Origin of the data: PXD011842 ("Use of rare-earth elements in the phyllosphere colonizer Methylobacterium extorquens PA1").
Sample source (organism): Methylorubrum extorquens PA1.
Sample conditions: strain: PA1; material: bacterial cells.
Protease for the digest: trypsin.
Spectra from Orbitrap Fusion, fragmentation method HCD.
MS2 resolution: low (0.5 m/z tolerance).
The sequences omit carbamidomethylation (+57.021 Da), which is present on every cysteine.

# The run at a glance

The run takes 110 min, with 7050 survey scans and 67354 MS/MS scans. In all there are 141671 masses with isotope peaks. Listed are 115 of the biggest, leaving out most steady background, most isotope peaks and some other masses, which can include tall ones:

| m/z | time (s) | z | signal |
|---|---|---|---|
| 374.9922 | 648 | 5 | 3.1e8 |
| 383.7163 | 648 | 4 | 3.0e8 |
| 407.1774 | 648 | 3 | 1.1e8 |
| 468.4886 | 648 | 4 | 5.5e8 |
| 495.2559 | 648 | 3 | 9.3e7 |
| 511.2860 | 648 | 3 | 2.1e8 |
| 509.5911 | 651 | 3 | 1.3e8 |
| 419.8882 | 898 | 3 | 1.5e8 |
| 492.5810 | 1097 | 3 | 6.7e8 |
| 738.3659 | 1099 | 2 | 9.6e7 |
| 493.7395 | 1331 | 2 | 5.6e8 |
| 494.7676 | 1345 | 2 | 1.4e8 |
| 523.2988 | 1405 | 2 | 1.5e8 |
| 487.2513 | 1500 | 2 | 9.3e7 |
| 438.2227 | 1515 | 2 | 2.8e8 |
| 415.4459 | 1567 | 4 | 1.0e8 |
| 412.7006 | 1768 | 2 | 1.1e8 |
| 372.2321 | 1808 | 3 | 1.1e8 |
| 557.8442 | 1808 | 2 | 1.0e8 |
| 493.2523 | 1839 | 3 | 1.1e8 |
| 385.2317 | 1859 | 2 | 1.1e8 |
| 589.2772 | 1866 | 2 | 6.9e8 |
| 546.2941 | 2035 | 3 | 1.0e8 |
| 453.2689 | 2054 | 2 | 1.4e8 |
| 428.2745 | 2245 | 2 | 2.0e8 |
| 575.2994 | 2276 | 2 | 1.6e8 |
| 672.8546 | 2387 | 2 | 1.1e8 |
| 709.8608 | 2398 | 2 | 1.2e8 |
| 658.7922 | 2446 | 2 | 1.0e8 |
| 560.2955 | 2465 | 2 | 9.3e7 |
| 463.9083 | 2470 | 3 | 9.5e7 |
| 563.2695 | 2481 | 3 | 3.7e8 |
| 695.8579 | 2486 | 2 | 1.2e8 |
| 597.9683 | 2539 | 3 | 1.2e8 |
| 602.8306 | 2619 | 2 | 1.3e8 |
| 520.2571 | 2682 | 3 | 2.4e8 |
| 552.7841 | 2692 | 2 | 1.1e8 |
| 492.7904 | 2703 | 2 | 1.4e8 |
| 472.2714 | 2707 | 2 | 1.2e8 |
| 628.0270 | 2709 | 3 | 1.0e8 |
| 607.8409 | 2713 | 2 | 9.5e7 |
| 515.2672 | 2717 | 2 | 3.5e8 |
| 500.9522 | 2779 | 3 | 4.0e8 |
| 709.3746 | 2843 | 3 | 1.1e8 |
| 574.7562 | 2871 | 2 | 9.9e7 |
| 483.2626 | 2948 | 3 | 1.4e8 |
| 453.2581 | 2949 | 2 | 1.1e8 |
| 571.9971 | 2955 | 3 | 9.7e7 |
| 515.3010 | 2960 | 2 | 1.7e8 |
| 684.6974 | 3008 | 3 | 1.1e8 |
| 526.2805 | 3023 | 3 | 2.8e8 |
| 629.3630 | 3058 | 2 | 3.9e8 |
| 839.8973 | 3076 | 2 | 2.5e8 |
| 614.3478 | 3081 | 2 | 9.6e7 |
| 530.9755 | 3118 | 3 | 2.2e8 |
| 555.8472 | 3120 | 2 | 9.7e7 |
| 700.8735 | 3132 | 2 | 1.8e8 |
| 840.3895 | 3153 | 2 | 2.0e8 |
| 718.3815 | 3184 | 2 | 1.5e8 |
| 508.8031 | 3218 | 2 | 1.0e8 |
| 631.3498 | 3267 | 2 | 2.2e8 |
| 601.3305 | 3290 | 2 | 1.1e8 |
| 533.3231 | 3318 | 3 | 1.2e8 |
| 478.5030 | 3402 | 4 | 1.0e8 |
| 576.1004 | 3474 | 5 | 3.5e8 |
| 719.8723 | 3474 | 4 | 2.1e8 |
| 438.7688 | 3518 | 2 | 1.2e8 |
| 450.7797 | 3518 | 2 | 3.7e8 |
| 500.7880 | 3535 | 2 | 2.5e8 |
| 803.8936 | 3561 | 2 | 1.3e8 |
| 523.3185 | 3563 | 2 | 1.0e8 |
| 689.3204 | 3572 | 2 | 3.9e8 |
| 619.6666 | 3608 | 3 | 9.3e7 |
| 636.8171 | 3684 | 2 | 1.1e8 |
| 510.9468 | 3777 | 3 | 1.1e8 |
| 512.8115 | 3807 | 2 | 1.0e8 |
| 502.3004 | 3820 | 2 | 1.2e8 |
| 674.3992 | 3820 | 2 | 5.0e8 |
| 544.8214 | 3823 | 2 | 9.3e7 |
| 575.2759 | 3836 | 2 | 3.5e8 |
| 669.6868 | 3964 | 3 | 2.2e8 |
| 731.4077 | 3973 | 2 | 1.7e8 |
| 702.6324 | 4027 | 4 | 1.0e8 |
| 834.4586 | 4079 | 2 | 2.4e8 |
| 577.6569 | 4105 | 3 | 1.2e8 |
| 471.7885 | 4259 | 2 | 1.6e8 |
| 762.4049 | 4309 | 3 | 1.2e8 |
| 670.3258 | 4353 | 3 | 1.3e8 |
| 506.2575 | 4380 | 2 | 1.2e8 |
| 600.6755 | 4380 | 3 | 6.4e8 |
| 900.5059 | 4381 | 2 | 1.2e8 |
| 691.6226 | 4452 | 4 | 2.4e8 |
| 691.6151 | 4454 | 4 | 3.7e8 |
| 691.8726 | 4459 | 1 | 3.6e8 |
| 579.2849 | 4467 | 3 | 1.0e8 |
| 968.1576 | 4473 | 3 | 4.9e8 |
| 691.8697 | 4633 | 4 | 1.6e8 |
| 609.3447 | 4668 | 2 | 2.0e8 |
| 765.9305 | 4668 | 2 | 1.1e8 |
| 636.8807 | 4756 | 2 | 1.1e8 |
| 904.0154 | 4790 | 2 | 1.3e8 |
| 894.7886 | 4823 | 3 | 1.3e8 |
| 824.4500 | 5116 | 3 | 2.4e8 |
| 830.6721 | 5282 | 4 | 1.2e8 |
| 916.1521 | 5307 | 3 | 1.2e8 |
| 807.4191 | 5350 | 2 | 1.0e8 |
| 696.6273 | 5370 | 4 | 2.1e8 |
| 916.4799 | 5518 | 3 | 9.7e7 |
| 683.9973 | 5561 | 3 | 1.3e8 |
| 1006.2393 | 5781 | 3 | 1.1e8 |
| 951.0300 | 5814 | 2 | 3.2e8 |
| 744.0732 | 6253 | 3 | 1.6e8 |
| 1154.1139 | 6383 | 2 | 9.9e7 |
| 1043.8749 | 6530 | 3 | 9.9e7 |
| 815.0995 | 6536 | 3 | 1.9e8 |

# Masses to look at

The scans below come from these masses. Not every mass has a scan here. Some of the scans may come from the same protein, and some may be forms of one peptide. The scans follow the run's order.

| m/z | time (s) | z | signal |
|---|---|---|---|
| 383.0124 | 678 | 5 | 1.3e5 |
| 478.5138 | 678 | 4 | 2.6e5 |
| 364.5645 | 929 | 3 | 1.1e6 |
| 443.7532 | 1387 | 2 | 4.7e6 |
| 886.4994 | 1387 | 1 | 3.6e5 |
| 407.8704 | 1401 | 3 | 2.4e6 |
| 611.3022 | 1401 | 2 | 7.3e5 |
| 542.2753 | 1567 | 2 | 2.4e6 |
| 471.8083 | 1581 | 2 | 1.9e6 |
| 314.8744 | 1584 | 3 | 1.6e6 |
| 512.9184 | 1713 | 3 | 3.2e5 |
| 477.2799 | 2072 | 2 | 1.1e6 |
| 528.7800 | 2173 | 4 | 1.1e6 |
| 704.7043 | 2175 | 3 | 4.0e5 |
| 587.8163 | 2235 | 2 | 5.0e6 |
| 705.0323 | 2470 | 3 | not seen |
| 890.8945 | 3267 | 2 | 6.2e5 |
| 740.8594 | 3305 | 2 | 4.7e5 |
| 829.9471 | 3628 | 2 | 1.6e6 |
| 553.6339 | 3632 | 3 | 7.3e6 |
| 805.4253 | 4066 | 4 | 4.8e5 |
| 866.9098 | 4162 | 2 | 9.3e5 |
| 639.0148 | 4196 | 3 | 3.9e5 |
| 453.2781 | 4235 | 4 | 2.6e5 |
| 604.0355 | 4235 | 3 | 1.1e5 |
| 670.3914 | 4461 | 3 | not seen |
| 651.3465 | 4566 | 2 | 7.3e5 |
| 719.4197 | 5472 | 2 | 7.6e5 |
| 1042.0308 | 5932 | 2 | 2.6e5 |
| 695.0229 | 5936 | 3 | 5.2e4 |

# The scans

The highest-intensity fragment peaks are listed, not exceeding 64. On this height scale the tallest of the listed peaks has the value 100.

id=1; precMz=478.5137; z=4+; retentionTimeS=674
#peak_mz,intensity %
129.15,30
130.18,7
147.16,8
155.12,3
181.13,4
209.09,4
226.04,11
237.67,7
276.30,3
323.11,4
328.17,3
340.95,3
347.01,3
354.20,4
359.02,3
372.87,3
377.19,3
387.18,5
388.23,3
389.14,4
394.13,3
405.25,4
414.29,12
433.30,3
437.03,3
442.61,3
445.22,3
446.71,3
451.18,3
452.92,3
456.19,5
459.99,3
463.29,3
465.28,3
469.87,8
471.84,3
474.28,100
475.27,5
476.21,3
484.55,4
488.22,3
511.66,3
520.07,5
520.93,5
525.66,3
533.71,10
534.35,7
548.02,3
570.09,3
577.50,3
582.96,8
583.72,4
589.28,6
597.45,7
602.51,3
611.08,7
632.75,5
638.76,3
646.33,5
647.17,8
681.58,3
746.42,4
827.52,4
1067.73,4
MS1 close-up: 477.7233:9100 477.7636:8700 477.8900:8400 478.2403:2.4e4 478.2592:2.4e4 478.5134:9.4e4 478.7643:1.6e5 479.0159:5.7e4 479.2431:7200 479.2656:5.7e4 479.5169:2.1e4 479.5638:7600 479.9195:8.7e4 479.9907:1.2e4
Candidate sequences:
#1 QPDKKPQYVPGAKPTEK: very strong, 99%
Protein: META domain-containing protein (KEC54_04890, A0AAX3WK04, Methylorubrum extorquens)
Peak annotations: 129.15 -> y1-H2O; 147.16 -> y1; 209.09 -> b2-NH3; 226.04 -> b2; 276.30 -> y2; 377.19 -> y3; 414.29 -> y8++; 474.28 -> y4; 475.27 -> y4 M+1; 533.71 -> b9-H2O++; 597.45 -> b5; 602.51 -> y5; 827.52 -> y8

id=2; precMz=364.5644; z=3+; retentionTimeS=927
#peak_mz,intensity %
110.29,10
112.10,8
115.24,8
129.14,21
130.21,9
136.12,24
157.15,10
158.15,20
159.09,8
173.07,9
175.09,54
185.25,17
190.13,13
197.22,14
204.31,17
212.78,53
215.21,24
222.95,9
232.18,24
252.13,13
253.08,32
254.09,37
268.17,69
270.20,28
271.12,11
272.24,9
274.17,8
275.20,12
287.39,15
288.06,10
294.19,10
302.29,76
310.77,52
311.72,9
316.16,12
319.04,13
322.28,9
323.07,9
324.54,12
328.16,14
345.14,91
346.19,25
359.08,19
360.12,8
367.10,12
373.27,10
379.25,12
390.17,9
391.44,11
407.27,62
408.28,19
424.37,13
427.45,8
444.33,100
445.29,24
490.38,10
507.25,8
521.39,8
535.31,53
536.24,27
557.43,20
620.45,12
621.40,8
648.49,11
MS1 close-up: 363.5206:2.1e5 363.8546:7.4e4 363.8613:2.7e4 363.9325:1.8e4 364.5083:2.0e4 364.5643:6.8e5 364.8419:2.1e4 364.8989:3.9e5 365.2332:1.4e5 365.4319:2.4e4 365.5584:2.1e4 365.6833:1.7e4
Candidate sequences:
#1 LRHQIVLGR: very strong, 99%
Protein: Uncharacterized protein (TK0001_5750, A0A2N9AYB1, Methylorubrum extorquens)
Peak annotations: 157.15 -> y1-H2O; 158.15 -> y1-NH3; 175.09 -> y1; 204.31 -> b3++; 222.95 -> y4++; 232.18 -> y2; 268.17 -> b4++; 270.20 -> b2; 328.16 -> y3-NH3; 345.14 -> y3; 379.25 -> a3; 407.27 -> b3; 408.28 -> b3 M+1; 444.33 -> y4; 445.29 -> y4 M+1; 535.31 -> b4; 557.43 -> y5; 648.49 -> b5

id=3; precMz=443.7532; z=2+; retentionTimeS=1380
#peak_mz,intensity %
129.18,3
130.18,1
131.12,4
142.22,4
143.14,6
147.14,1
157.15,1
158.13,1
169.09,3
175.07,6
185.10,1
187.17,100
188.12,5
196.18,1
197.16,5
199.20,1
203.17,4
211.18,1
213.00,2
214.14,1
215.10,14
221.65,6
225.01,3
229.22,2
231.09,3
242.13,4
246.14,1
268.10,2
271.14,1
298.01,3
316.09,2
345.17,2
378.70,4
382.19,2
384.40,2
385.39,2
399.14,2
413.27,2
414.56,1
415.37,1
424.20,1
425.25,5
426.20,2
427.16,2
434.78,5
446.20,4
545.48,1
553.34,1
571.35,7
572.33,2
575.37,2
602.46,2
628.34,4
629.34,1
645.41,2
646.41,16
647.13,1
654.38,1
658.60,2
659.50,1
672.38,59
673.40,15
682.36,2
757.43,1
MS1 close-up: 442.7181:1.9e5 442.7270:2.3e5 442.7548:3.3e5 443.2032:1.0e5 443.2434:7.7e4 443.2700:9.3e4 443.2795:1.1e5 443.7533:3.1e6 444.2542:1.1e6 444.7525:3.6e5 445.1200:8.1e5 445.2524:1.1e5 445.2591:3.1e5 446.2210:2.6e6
Candidate sequences:
#1 TITEPVAR: very strong, 99%
Protein: Uncharacterized protein (BK022_25520, A0A1S1P0E1, Methylorubrum extorquens)
Peak annotations: 175.07 -> y1; 187.17 -> a2; 197.16 -> b2-H2O; 215.10 -> b2; 221.65 -> y4++; 425.25 -> y4-NH3; 434.78 -> precursor-H2O++; 571.35 -> y5; 572.33 -> y5 M+1; 672.38 -> y6; 673.40 -> y6 M+1

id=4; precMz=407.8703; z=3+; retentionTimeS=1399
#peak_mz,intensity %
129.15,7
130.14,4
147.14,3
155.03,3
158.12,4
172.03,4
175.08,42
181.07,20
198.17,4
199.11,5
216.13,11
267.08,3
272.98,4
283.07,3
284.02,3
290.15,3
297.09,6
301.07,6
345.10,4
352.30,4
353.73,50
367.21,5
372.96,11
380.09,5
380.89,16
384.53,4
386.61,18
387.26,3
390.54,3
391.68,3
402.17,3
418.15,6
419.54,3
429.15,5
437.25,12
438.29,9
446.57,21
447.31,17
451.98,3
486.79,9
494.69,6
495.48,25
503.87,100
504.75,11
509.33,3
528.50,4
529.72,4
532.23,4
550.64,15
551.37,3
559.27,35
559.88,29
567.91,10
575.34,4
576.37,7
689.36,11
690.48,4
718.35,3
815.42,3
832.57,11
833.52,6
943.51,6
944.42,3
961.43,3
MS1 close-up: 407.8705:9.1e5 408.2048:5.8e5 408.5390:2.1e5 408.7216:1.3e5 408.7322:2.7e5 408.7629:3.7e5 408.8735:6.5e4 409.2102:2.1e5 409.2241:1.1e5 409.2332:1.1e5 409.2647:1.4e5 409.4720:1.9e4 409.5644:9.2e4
Candidate sequences:
#1 SQNGELRFDR: very strong, 99%
Protein: META domain-containing protein (KEC54_04890, A0AAX3WK04, Methylorubrum extorquens)
Peak annotations: 158.12 -> y1-NH3; 175.08 -> y1; 198.17 -> b2-H2O; 199.11 -> b2-NH3; 216.13 -> b2; 290.15 -> y2; 353.73 -> y5++; 387.26 -> b4; 437.25 -> y3; 446.57 -> y7++; 503.87 -> y8++; 559.27 -> y9-H2O++ or y9-NH3++; 567.91 -> y9++; 575.34 -> y4-H2O; 689.36 -> y5-NH3; 690.48 -> y5-NH3 M+1

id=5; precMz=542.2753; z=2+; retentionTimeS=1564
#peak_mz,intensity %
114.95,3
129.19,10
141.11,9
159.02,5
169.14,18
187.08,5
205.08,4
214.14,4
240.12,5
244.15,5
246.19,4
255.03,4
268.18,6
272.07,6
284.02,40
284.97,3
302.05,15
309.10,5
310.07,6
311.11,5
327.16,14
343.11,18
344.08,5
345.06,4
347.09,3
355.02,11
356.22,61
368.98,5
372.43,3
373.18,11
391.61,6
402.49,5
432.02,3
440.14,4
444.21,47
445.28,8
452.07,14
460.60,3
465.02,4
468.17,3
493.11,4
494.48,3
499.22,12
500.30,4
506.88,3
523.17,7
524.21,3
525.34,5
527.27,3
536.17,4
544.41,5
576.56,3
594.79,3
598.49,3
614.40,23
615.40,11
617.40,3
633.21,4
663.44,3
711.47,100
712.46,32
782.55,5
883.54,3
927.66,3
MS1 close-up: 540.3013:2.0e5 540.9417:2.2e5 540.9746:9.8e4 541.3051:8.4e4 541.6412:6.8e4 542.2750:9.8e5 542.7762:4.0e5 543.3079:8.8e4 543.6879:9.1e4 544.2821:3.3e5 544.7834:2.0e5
Candidate sequences:
#1 EGDAPAVTAPR: very strong, 99%
Protein: Uncharacterized protein (TK0001_5750, A0A2N9AYB1, Methylorubrum extorquens)
Peak annotations: 159.02 -> a2; 169.14 -> b2-H2O; 187.08 -> b2; 255.03 -> y2-NH3; 272.07 -> y2; 284.02 -> b3-H2O; 302.05 -> b3; 343.11 -> y3; 355.02 -> b4-H2O; 356.22 -> y7++; 373.18 -> b4; 444.21 -> y4; 445.28 -> y4 M+1; 452.07 -> b5-H2O; 523.17 -> b6-H2O; 524.21 -> b6-H2O M+1; 525.34 -> y5-H2O; 614.40 -> y6; 615.40 -> y6 M+1; 711.47 -> y7; 712.46 -> y7 M+1; 782.55 -> y8

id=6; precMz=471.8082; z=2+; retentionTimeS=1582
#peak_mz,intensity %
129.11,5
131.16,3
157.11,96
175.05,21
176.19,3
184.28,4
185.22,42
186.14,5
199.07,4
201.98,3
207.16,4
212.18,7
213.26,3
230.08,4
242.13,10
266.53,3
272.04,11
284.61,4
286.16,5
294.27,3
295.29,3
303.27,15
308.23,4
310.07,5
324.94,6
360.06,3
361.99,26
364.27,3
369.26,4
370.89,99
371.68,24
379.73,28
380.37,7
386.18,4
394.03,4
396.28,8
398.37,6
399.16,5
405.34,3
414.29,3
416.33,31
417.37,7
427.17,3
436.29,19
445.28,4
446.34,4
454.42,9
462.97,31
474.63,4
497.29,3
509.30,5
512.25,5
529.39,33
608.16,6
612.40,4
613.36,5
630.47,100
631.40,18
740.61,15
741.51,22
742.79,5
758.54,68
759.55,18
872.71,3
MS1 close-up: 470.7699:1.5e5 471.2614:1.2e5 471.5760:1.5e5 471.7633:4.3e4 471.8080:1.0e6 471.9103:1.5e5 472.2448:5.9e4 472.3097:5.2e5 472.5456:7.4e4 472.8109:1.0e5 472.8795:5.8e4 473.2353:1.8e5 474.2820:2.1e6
Candidate sequences:
#1 ALQTILKR: very strong, 99%
Protein: Uncharacterized protein (BK022_25520, A0A1S1P0E1, Methylorubrum extorquens)
Peak annotations: 157.11 -> a2 or y1-H2O; 175.05 -> y1; 185.22 -> b2; 295.29 -> b3-H2O; 303.27 -> y2; 370.89 -> y6-H2O++; 379.73 -> y6++; 396.28 -> b4-H2O; 398.37 -> y3-H2O; 414.29 -> b4; 416.33 -> y3; 417.37 -> y3 M+1; 436.29 -> y7++; 462.97 -> precursor-H2O++; 509.30 -> b5-H2O; 529.39 -> y4; 630.47 -> y5; 631.40 -> y5 M+1; 740.61 -> a7 or y6-H2O; 741.51 -> y6-NH3; 758.54 -> y6; 759.55 -> y6 M+1

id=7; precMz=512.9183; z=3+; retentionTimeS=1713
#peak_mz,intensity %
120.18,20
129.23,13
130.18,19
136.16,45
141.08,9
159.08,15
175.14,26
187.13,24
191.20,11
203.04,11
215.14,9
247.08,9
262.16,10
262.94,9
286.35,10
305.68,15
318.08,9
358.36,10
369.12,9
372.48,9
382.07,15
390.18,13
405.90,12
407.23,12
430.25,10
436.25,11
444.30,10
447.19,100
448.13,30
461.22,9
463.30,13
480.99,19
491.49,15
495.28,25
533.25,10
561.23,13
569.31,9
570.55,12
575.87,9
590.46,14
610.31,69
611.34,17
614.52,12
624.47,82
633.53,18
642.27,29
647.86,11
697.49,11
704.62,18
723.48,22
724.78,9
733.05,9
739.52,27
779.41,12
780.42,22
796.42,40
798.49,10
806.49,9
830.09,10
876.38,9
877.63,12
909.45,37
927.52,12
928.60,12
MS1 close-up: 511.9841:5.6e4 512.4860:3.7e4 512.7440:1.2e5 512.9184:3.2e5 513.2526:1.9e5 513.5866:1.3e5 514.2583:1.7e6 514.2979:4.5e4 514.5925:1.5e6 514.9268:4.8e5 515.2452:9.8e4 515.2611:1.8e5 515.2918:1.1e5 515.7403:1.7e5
Candidate sequences:
#1 EGGRLEVGEYGQSR: very strong, 99%
Protein: Exodeoxyribonuclease V (TK0001_5661, A0A2N9AY23, Methylorubrum extorquens)
Peak annotations: 136.16 -> immonium Y; 159.08 -> a2; 175.14 -> y1; 187.13 -> b2; 262.16 -> y2; 305.68 -> y5++; 390.18 -> y3; 430.25 -> y4-NH3; 447.19 -> y4; 448.13 -> y4 M+1; 495.28 -> b5-H2O; 569.31 -> y10++; 610.31 -> y5; 611.34 -> y5 M+1; 642.27 -> b6; 704.62 -> y13++; 780.42 -> b8-H2O; 796.42 -> y7; 798.49 -> b8; 909.45 -> b9-H2O; 927.52 -> b9

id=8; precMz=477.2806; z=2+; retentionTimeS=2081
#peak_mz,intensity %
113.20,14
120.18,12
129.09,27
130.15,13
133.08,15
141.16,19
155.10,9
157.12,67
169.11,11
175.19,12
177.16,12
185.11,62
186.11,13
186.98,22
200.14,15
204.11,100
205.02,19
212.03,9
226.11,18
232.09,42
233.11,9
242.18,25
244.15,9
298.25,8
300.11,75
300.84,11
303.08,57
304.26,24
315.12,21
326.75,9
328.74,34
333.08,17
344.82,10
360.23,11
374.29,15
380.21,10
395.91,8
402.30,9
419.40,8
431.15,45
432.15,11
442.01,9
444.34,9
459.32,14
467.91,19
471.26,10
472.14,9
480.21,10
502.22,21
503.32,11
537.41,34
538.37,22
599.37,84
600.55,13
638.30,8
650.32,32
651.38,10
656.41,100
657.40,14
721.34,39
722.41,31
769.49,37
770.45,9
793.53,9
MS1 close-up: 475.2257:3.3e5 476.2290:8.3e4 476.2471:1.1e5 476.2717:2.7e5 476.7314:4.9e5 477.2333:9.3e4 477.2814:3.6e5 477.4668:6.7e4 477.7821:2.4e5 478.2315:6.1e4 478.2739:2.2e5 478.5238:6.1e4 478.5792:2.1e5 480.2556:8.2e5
Candidate sequences:
#1 ALLGPAGAAGR: very strong, 99%
Protein: Uncharacterized protein (TK0001_5750, A0A2N9AYB1, Methylorubrum extorquens)
Peak annotations: 157.12 -> a2; 175.19 -> y1; 185.11 -> b2; 232.09 -> y2; 298.25 -> b3; 300.11 -> y7++; 303.08 -> y3; 328.74 -> y8++; 374.29 -> y4; 431.15 -> y5; 432.15 -> y5 M+1; 502.22 -> y6; 599.37 -> y7; 600.55 -> y7 M+1; 656.41 -> y8; 657.40 -> y8 M+1; 769.49 -> y9; 770.45 -> y9 M+1

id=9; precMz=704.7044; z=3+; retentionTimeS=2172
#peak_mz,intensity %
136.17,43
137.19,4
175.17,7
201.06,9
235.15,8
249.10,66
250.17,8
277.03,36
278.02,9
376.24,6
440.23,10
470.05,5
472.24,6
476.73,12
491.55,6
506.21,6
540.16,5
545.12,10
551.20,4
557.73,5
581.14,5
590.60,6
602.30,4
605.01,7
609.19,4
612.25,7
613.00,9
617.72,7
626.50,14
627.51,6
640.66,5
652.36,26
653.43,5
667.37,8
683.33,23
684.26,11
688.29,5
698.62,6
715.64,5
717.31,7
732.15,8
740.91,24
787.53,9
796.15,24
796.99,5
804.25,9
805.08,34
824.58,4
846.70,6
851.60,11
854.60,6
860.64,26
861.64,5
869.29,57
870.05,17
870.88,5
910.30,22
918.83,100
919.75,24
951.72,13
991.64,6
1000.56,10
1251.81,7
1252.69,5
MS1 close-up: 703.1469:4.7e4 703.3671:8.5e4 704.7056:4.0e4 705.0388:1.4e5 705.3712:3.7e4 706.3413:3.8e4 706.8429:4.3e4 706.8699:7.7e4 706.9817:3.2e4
Candidate sequences:
#1 LYVEQDIYHNGQLVHRK: very strong, 99%
Protein: Uncharacterized protein (BK022_25520, A0A1S1P0E1, Methylorubrum extorquens)
Peak annotations: 136.17 -> immonium Y; 249.10 -> a2; 277.03 -> b2; 376.24 -> b3; 440.23 -> y3; 476.73 -> y8++; 545.12 -> y9++; 613.00 -> y15+++; 626.50 -> y10++; 652.36 -> y5; 653.43 -> y5 M+1; 683.33 -> y11++; 787.53 -> b13++; 804.25 -> y13++; 869.29 -> y14++; 918.83 -> y15++; 951.72 -> y8; 1251.81 -> y10; 1252.69 -> y10 M+1

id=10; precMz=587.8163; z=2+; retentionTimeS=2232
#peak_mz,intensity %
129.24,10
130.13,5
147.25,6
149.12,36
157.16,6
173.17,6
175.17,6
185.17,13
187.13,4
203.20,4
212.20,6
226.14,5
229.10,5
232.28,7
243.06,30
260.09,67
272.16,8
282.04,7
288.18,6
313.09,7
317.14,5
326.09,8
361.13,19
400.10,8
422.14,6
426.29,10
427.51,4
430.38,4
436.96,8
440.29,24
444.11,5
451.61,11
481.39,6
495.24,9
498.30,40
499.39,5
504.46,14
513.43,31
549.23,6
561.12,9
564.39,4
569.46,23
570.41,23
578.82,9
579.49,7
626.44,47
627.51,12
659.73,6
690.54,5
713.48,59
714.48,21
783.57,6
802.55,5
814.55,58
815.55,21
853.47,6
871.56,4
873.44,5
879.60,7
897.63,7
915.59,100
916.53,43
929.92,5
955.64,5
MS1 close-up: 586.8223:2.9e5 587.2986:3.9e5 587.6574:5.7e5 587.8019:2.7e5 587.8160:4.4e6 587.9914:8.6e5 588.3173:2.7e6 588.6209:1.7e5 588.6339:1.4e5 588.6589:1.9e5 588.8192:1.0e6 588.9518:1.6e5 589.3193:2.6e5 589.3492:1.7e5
Candidate sequences:
#1 MQTTSGAPILR: very strong, 99%
Protein: Uncharacterized protein (BK022_25520, A0A1S1P0E1, Methylorubrum extorquens)
Peak annotations: 157.16 -> y1-H2O; 175.17 -> y1; 232.28 -> a2; 243.06 -> b2-NH3; 260.09 -> b2; 288.18 -> y2; 361.13 -> b3; 481.39 -> y4-NH3; 498.30 -> y4; 499.39 -> y4 M+1; 549.23 -> b5; 569.46 -> y5; 578.82 -> precursor-H2O++; 626.44 -> y6; 627.51 -> y6 M+1; 713.48 -> y7; 714.48 -> y7 M+1; 814.55 -> y8; 815.55 -> y8 M+1; 897.63 -> y9-H2O; 915.59 -> y9; 916.53 -> y9 M+1

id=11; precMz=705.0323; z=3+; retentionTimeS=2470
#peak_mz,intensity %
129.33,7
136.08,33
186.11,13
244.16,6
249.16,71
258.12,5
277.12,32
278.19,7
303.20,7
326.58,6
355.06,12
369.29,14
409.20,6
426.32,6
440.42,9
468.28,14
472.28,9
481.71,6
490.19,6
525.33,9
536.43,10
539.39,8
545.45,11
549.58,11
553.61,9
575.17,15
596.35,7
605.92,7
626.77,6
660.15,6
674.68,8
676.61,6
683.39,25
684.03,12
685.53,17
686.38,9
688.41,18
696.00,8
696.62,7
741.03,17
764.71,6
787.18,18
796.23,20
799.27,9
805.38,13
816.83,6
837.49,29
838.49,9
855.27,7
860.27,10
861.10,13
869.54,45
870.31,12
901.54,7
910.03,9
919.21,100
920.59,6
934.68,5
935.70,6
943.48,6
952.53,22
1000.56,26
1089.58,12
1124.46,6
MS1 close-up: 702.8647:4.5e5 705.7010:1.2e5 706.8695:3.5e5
Compared with scan 9, this peptide measures about 0.98 Da heavier. The peaks in common include that scan's b2, y9++, y10++, y11++, y14++ and y15++.
Candidate sequences:
#1 LYVEQDIYHN[+0.9840]GQLVHRK: strong, 90%
#2 LYVEQDIYHNGQ[+0.9840]LVHRK: very weak, 5%
The peaks do not settle the modification site.
Protein: Uncharacterized protein (BK022_25520, A0A1S1P0E1, Methylorubrum extorquens)
Peak annotations under the best match: 136.08 -> immonium Y; 249.16 -> a2; 277.12 -> b2; 303.20 -> y2; 539.39 -> y4; 545.45 -> y9++; 626.77 -> y10++; 683.39 -> y11++; 741.03 -> y12++; 805.38 -> y13++; 837.49 -> y7; 838.49 -> y7 M+1; 869.54 -> y14++; 910.03 -> y15-H2O++; 919.21 -> y15++; 952.53 -> y8; 1000.56 -> y16++; 1089.58 -> y9

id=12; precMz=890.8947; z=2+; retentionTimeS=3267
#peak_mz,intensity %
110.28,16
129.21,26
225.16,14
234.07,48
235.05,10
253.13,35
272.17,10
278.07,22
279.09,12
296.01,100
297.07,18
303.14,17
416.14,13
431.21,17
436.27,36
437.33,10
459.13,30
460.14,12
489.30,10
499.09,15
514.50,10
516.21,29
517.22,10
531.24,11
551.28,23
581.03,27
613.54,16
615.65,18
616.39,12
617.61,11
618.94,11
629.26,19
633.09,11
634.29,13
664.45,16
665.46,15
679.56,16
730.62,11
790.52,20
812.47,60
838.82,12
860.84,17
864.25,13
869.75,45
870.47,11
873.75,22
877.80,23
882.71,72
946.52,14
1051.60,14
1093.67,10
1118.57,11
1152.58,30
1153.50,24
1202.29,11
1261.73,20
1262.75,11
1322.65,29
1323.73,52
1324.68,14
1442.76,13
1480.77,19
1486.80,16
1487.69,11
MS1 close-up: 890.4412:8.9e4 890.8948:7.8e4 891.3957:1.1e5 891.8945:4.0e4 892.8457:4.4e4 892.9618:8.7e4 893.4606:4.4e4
Candidate sequences: none found

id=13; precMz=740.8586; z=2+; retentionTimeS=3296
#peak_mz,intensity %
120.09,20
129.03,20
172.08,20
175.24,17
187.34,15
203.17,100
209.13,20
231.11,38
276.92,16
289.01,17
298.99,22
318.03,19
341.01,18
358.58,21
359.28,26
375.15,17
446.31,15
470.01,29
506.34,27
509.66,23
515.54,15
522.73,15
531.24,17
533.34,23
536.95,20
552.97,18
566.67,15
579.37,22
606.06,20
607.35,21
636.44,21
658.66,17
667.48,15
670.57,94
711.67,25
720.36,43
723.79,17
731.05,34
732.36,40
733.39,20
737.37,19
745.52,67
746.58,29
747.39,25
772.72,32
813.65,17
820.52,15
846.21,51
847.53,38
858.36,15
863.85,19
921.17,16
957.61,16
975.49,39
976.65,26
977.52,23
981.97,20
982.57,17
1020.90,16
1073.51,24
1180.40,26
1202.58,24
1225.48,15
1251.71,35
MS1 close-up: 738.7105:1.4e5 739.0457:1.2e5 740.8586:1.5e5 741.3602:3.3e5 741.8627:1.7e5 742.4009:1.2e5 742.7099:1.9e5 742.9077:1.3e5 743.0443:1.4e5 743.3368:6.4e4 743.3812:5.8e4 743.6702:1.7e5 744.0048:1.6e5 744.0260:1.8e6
Candidate sequences:
#1 MVAGFETPDSGTIR: very strong, 99%
Protein: Putrescine transporter, ATP-binding component of ABC transporter (potG, A0A2N9AKS9, Methylorubrum extorquens)
Peak annotations: 120.09 -> immonium F; 175.24 -> y1; 203.17 -> a2; 231.11 -> b2; 359.28 -> b4; 446.31 -> y4; 506.34 -> b5; 533.34 -> y5; 607.35 -> a6; 745.52 -> y7; 746.58 -> y7 M+1; 846.21 -> y8; 975.49 -> y9; 976.65 -> y9 M+1

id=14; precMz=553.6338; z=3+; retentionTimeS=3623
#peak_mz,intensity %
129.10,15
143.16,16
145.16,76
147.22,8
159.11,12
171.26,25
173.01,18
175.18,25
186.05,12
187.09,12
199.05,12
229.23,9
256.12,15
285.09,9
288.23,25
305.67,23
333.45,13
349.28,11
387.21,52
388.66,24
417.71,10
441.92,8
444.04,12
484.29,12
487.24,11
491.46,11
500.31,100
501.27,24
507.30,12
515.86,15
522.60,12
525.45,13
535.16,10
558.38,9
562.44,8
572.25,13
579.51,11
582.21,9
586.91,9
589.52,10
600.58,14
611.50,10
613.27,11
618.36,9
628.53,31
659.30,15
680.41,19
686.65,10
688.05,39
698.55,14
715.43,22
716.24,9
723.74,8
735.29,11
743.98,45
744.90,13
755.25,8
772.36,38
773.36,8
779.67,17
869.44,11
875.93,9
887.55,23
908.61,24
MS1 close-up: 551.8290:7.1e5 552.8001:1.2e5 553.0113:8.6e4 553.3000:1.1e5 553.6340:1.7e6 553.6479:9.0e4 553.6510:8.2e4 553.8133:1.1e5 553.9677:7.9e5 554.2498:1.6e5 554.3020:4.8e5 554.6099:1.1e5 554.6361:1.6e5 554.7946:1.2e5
Candidate sequences:
#1 TAGKWDLDGSQLVIR: very strong, 99%
Protein: META domain-containing protein (KEC54_04890, A0AAX3WK04, Methylorubrum extorquens)
Peak annotations: 145.16 -> a2; 159.11 -> immonium W; 173.01 -> b2; 175.18 -> y1; 288.23 -> y2; 387.21 -> y3; 500.31 -> y4; 501.27 -> y4 M+1; 558.38 -> y10++; 628.53 -> y5; 659.30 -> b6; 686.65 -> b13++; 715.43 -> y6 or y12++; 743.98 -> y13++; 772.36 -> y7 or b7; 779.67 -> y14++; 887.55 -> y8 or b8

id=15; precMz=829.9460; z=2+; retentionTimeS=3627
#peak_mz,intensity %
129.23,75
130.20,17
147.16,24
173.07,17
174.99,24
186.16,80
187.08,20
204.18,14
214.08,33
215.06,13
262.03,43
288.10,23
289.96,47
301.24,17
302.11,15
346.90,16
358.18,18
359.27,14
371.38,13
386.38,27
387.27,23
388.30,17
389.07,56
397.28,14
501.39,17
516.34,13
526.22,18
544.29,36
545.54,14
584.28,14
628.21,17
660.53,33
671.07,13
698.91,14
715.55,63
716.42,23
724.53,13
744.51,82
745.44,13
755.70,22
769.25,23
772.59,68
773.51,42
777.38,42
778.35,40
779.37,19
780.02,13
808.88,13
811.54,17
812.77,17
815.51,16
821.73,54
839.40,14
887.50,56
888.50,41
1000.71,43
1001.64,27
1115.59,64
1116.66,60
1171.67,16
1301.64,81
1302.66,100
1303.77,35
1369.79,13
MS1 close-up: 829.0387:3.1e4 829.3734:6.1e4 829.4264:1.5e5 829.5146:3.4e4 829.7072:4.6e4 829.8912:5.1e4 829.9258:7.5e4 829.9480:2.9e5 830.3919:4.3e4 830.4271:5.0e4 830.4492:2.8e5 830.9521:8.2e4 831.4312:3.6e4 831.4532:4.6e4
Same neutral mass as scan 14, at another charge and at about the same time. Shared peaks include that scan's b2, y1 and y2.
Candidate sequences:
#1 TAGKWDLDGSQLVIR: very strong, 99%
Protein: META domain-containing protein (KEC54_04890, A0AAX3WK04, Methylorubrum extorquens)
Peak annotations: 173.07 -> b2; 174.99 -> y1; 288.10 -> y2; 358.18 -> b4; 516.34 -> a5 or b10++; 526.22 -> b5-H2O; 544.29 -> b5; 715.55 -> y6; 716.42 -> y6 M+1; 772.59 -> y7; 773.51 -> y7 M+1; 887.50 -> y8 or b8; 1000.71 -> y9; 1001.64 -> y9 M+1; 1115.59 -> y10; 1301.64 -> y11

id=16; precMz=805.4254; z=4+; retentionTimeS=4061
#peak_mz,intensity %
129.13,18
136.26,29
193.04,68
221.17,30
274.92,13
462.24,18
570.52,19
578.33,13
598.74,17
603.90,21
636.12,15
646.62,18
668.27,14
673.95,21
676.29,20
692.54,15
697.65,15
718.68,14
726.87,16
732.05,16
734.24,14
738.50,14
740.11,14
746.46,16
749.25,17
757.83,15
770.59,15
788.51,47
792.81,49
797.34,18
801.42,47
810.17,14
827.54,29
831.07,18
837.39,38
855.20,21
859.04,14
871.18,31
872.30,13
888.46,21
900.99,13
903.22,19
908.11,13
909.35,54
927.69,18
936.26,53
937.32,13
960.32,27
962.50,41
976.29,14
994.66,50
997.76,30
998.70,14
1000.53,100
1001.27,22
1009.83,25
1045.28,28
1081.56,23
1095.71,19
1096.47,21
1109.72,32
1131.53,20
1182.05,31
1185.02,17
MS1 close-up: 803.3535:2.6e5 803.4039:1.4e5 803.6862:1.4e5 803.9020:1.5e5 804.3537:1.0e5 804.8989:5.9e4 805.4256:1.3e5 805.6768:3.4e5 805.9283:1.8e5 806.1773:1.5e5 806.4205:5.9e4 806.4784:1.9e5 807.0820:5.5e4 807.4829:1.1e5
Candidate sequences:
#1 GYGGCNTFTATAFPLREQHLAVGPLALTKK: very strong, 99%
Protein: META domain-containing protein (KEC54_04890, A0AAX3WK04, Methylorubrum extorquens)
Peak annotations: 129.13 -> y1-H2O; 136.26 -> immonium Y; 193.04 -> a2; 221.17 -> b2; 770.59 -> y7; 788.51 -> y22+++; 827.54 -> y8; 831.07 -> y15++; 837.39 -> y23+++; 871.18 -> y24+++; 936.26 -> y17++; 962.50 -> y26+++; 997.76 -> y10; 998.70 -> y10 M+1; 1000.53 -> y28+++; 1009.83 -> y18++; 1045.28 -> y19++; 1095.71 -> y20++; 1131.53 -> y21++; 1182.05 -> y22++

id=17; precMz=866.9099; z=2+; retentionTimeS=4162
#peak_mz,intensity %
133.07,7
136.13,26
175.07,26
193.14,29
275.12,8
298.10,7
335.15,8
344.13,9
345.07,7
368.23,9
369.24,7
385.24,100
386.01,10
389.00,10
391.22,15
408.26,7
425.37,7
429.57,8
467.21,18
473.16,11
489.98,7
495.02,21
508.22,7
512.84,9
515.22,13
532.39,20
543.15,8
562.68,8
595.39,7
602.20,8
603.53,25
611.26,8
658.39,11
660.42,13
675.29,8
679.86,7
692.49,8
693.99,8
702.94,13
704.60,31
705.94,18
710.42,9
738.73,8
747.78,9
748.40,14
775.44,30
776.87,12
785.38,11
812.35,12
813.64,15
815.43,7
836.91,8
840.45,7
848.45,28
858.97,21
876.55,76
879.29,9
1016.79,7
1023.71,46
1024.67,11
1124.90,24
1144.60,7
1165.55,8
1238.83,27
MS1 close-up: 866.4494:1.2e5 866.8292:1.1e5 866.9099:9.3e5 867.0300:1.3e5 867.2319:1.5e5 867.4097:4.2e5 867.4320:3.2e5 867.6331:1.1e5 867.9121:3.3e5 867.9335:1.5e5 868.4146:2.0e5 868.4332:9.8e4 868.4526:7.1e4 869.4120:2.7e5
Candidate sequences:
#1 GYGGCNTFTATAFPLR: very strong, 99%
Protein: META domain-containing protein (KEC54_04890, A0AAX3WK04, Methylorubrum extorquens)
Peak annotations: 136.13 -> immonium Y; 175.07 -> y1; 193.14 -> a2; 335.15 -> b4; 368.23 -> y3-NH3; 385.24 -> y3; 467.21 -> a5; 495.02 -> b5; 532.39 -> y4; 603.53 -> y5; 692.49 -> b7-H2O; 704.60 -> y6; 710.42 -> b7; 775.44 -> y7; 840.45 -> b8-NH3; 876.55 -> y8; 1023.71 -> y9; 1024.67 -> y9 M+1; 1124.90 -> y10; 1238.83 -> y11

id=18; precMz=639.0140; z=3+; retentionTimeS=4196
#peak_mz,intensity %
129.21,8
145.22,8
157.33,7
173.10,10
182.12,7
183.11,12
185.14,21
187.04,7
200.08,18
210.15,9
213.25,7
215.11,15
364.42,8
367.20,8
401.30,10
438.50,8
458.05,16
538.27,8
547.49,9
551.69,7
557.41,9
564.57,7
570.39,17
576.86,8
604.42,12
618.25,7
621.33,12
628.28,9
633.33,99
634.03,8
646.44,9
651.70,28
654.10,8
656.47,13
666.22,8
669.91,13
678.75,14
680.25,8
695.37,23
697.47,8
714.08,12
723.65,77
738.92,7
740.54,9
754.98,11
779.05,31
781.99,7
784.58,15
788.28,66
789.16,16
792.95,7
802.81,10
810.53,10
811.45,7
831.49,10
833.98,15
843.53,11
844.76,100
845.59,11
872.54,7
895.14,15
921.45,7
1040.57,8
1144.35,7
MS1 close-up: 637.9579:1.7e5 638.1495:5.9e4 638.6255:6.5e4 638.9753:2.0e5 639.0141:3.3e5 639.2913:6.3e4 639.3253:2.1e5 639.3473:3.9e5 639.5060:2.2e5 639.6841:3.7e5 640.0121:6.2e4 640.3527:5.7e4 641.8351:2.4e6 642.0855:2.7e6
Candidate sequences:
#1 QVIEGSEEEIPLFLRR: very strong, 99%
Protein: Exodeoxyribonuclease V (TK0001_5661, A0A2N9AY23, Methylorubrum extorquens)
Peak annotations: 200.08 -> a2; 210.15 -> b2-H2O; 401.30 -> y6++; 633.33 -> precursor-H2O+++; 651.70 -> y10++; 654.10 -> b12-H2O++; 695.37 -> y11++; 723.65 -> y12++; 779.05 -> y13-H2O++; 788.28 -> y13++; 792.95 -> b14++; 844.76 -> y14++; 872.54 -> b8

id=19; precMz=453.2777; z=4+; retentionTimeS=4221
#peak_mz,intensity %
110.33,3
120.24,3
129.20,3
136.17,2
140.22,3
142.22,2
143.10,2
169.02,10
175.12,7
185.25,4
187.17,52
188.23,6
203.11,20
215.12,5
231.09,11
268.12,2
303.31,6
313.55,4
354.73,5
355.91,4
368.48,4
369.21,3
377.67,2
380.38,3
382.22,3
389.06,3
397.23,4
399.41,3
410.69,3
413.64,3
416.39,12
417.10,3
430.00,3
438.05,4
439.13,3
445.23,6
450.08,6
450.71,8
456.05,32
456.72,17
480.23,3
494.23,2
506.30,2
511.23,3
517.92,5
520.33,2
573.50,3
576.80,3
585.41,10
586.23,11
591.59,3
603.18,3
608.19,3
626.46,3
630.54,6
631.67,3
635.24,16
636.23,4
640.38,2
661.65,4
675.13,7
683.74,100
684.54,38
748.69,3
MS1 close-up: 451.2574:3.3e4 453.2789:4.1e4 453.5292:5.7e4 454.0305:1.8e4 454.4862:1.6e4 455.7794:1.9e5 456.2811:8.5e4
Compared with scan 6, this peptide measures about 867.48 Da heavier. The peaks in common include that scan's y1, y2, y3 and y5.
Candidate sequences:
#1 TITEPVARALQTILKR: very strong, 99%
Protein: Uncharacterized protein (BK022_25520, A0A1S1P0E1, Methylorubrum extorquens)
Peak annotations: 175.12 -> y1; 187.17 -> a2; 215.12 -> b2; 303.31 -> y2; 416.39 -> y3; 445.23 -> b4; 456.05 -> y12+++; 585.41 -> y10++; 630.54 -> y5; 631.67 -> y5 M+1; 635.24 -> y11++; 683.74 -> y12++

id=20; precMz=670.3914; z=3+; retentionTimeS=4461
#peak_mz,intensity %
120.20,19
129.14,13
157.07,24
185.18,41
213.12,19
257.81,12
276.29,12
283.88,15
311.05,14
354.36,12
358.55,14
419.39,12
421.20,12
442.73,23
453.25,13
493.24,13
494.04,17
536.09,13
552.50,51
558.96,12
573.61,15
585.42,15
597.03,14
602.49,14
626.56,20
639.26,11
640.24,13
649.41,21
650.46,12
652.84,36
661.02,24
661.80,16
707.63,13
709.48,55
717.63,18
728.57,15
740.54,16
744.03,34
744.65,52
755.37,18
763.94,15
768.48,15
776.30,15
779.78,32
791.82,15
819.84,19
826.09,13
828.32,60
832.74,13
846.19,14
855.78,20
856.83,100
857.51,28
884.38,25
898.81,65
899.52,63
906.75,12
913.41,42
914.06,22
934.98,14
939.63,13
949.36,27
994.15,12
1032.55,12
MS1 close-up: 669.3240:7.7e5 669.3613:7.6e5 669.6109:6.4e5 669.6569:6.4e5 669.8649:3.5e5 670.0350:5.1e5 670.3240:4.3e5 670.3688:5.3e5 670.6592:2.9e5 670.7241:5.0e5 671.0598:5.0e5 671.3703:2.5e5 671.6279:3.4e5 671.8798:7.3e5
Relative to scan 8, the neutral mass is about 1055.61 Da heavier. The peaks in common include scan 8's b2. Shifted by that mass, divided by the ion's charge: scan 8's y7++ to 828.32 (y17++ here), y8++ to 856.83 (y18++ here).
Candidate sequences:
#1 ALLGPAGAAGRFEVPVSIGVK: strong, 85%
Protein: Uncharacterized protein (TK0001_5750, A0A2N9AYB1, Methylorubrum extorquens)
Peak annotations: 120.20 -> immonium F; 129.14 -> y1-H2O; 157.07 -> a2; 185.18 -> b2; 552.50 -> y17+++; 585.42 -> y6-NH3; 602.49 -> y6; 744.03 -> y15++; 779.78 -> y16++; 828.32 -> y17++; 856.83 -> y18++; 913.41 -> y19++

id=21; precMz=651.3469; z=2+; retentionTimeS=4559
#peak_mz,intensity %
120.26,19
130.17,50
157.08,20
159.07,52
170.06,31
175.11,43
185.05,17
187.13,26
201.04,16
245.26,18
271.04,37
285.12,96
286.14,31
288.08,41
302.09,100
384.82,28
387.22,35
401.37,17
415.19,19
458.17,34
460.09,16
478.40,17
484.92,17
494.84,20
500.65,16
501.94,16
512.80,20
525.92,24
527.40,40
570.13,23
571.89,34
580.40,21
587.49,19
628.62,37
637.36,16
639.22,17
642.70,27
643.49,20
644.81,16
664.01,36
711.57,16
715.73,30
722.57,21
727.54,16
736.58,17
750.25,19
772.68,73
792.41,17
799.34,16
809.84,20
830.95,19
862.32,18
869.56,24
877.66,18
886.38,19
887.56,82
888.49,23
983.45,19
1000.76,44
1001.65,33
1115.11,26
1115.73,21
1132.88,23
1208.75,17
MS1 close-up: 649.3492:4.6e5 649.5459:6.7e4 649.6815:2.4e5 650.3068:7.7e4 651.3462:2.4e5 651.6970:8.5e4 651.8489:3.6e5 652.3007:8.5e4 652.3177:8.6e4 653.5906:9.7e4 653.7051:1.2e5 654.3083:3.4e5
Compared with scan 15, this peptide measures about 357.20 Da lighter. Shared peaks include that scan's y1, y2, y7, y9 and y10.
Candidate sequences:
#1 WDLDGSQLVIR: very strong, 99%
Protein: META domain-containing protein (KEC54_04890, A0AAX3WK04, Methylorubrum extorquens)
Peak annotations: 157.08 -> y1-H2O; 175.11 -> y1; 288.08 -> y2; 302.09 -> b2; 387.22 -> y3 or a3; 415.19 -> b3; 628.62 -> y5; 642.70 -> precursor-H2O++; 772.68 -> y7; 869.56 -> y8-H2O; 887.56 -> y8; 888.49 -> y8 M+1; 1000.76 -> y9; 1001.65 -> y9 M+1; 1115.73 -> y10

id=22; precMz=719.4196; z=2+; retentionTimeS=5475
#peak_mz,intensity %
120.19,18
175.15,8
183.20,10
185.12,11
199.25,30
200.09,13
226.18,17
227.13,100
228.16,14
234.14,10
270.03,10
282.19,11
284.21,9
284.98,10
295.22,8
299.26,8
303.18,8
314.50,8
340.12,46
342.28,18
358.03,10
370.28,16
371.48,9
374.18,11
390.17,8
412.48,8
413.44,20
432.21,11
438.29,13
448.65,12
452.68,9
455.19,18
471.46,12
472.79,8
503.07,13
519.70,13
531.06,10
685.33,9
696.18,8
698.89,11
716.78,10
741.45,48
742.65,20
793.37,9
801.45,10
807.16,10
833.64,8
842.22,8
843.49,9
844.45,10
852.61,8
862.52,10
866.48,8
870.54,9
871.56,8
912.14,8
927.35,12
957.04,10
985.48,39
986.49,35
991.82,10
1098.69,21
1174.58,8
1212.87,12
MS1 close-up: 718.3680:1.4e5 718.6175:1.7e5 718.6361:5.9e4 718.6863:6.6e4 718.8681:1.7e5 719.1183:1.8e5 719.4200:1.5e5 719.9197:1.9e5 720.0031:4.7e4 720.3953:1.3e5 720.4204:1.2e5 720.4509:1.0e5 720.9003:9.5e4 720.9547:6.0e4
Candidate sequences:
#1 LLLLDEPLGALDR: very strong, 99%
Protein: Putrescine transporter, ATP-binding component of ABC transporter (potG, A0A2N9AKS9, Methylorubrum extorquens)
Peak annotations: 175.15 -> y1; 199.25 -> a2; 227.13 -> b2; 340.12 -> b3; 741.45 -> y7; 742.65 -> y7 M+1; 870.54 -> y8; 985.48 -> y9; 1098.69 -> y10

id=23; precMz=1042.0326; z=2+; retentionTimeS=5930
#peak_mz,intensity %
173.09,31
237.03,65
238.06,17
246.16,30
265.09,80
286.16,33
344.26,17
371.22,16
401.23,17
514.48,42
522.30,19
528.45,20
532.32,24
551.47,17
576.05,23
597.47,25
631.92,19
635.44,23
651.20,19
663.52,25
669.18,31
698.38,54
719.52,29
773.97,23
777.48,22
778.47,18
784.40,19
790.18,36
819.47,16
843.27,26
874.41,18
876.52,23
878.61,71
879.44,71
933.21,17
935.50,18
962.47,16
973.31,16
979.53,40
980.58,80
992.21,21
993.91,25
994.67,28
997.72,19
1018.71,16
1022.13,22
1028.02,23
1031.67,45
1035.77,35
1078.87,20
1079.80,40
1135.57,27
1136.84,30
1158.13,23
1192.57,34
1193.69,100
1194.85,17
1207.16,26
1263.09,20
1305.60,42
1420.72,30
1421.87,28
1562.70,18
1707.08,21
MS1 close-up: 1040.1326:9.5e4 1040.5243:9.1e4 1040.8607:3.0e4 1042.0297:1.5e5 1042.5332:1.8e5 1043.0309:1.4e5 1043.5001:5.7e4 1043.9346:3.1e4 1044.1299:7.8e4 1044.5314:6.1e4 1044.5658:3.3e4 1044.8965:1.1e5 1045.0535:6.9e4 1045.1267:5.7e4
Candidate sequences:
#1 TYLGDIDLGGVTPMQYLAR: very strong, 99%
Protein: Replicative DNA helicase (dnaB, A0A1S1NYT4, Methylorubrum extorquens)
Peak annotations: 237.03 -> a2; 246.16 -> y2; 265.09 -> b2; 522.30 -> y4; 532.32 -> b5-H2O; 663.52 -> b6; 874.41 -> b8-NH3; 878.61 -> y7; 962.47 -> y8-NH3; 979.53 -> y8; 1135.57 -> y10; 1192.57 -> y11; 1305.60 -> y12; 1420.72 -> y13; 1421.87 -> y13 M+1

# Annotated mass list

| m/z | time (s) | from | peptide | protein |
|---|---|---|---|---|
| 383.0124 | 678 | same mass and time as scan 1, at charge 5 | QPDKKPQYVPGAKPTEK | META domain-containing protein (A0AAX3WK04) |
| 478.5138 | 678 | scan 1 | QPDKKPQYVPGAKPTEK | META domain-containing protein (A0AAX3WK04) |
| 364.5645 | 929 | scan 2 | LRHQIVLGR | Uncharacterized protein (A0A2N9AYB1) |
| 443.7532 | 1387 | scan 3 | TITEPVAR | Uncharacterized protein (A0A1S1P0E1) |
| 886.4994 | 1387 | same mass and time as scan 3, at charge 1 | TITEPVAR | Uncharacterized protein (A0A1S1P0E1) |
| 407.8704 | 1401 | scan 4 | SQNGELRFDR | META domain-containing protein (A0AAX3WK04) |
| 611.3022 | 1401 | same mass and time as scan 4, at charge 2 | SQNGELRFDR | META domain-containing protein (A0AAX3WK04) |
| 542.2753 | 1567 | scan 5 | EGDAPAVTAPR | Uncharacterized protein (A0A2N9AYB1) |
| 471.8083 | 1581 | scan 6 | ALQTILKR | Uncharacterized protein (A0A1S1P0E1) |
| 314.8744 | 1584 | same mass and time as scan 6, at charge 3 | ALQTILKR | Uncharacterized protein (A0A1S1P0E1) |
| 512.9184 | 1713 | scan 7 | EGGRLEVGEYGQSR | Exodeoxyribonuclease V (A0A2N9AY23) |
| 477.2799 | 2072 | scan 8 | ALLGPAGAAGR | Uncharacterized protein (A0A2N9AYB1) |
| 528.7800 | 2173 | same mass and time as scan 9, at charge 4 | LYVEQDIYHNGQLVHRK | Uncharacterized protein (A0A1S1P0E1) |
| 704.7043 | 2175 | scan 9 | LYVEQDIYHNGQLVHRK | Uncharacterized protein (A0A1S1P0E1) |
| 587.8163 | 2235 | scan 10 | MQTTSGAPILR | Uncharacterized protein (A0A1S1P0E1) |
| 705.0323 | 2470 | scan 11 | LYVEQDIYHN[+0.9840]GQLVHRK (site uncertain) | Uncharacterized protein (A0A1S1P0E1) |
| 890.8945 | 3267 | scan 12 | unknown | - |
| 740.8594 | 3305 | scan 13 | MVAGFETPDSGTIR | potG |
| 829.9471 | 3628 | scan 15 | TAGKWDLDGSQLVIR | META domain-containing protein (A0AAX3WK04) |
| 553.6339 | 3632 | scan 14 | TAGKWDLDGSQLVIR | META domain-containing protein (A0AAX3WK04) |
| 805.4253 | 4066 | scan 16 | GYGGCNTFTATAFPLREQHLAVGPLALTKK | META domain-containing protein (A0AAX3WK04) |
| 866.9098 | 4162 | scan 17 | GYGGCNTFTATAFPLR | META domain-containing protein (A0AAX3WK04) |
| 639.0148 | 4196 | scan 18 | QVIEGSEEEIPLFLRR | Exodeoxyribonuclease V (A0A2N9AY23) |
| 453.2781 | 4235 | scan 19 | TITEPVARALQTILKR | Uncharacterized protein (A0A1S1P0E1) |
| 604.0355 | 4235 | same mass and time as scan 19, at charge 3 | TITEPVARALQTILKR | Uncharacterized protein (A0A1S1P0E1) |
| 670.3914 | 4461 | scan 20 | ALLGPAGAAGRFEVPVSIGVK | Uncharacterized protein (A0A2N9AYB1) |
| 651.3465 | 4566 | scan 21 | WDLDGSQLVIR | META domain-containing protein (A0AAX3WK04) |
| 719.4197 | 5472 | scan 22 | LLLLDEPLGALDR | potG |
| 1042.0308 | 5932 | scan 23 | TYLGDIDLGGVTPMQYLAR | dnaB |
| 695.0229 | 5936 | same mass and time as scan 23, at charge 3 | TYLGDIDLGGVTPMQYLAR | dnaB |

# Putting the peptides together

- Scans 1, 4, 14, 15, 16, 17 and 21: 6 peptides of META domain-containing protein (KEC54_04890, A0AAX3WK04, Methylorubrum extorquens). These scans cover residues 41-57, 93-122 and 141-165 of its 167 residues.
- Scans 2, 5, 8 and 20: 4 peptides of Uncharacterized protein (TK0001_5750, A0A2N9AYB1, Methylorubrum extorquens). These scans cover residues 35-45, 79-87 and 110-130 of its 210 residues.
- Scans 3, 6, 9, 10, 11 and 19: 5 peptides of Uncharacterized protein (BK022_25520, A0A1S1P0E1, Methylorubrum extorquens). These scans cover residues 1-11, 33-49 and 53-68 of its 71 residues.
- Scans 7 and 18: 2 peptides of Exodeoxyribonuclease V (TK0001_5661, A0A2N9AY23, Methylorubrum extorquens). These scans cover residues 184-197 and 302-317 of its 373 residues.
- Scans 13 and 22: 2 peptides of Putrescine transporter, ATP-binding component of ABC transporter (potG, A0A2N9AKS9, Methylorubrum extorquens). These scans cover residues 56-69 and 162-174 of its 361 residues.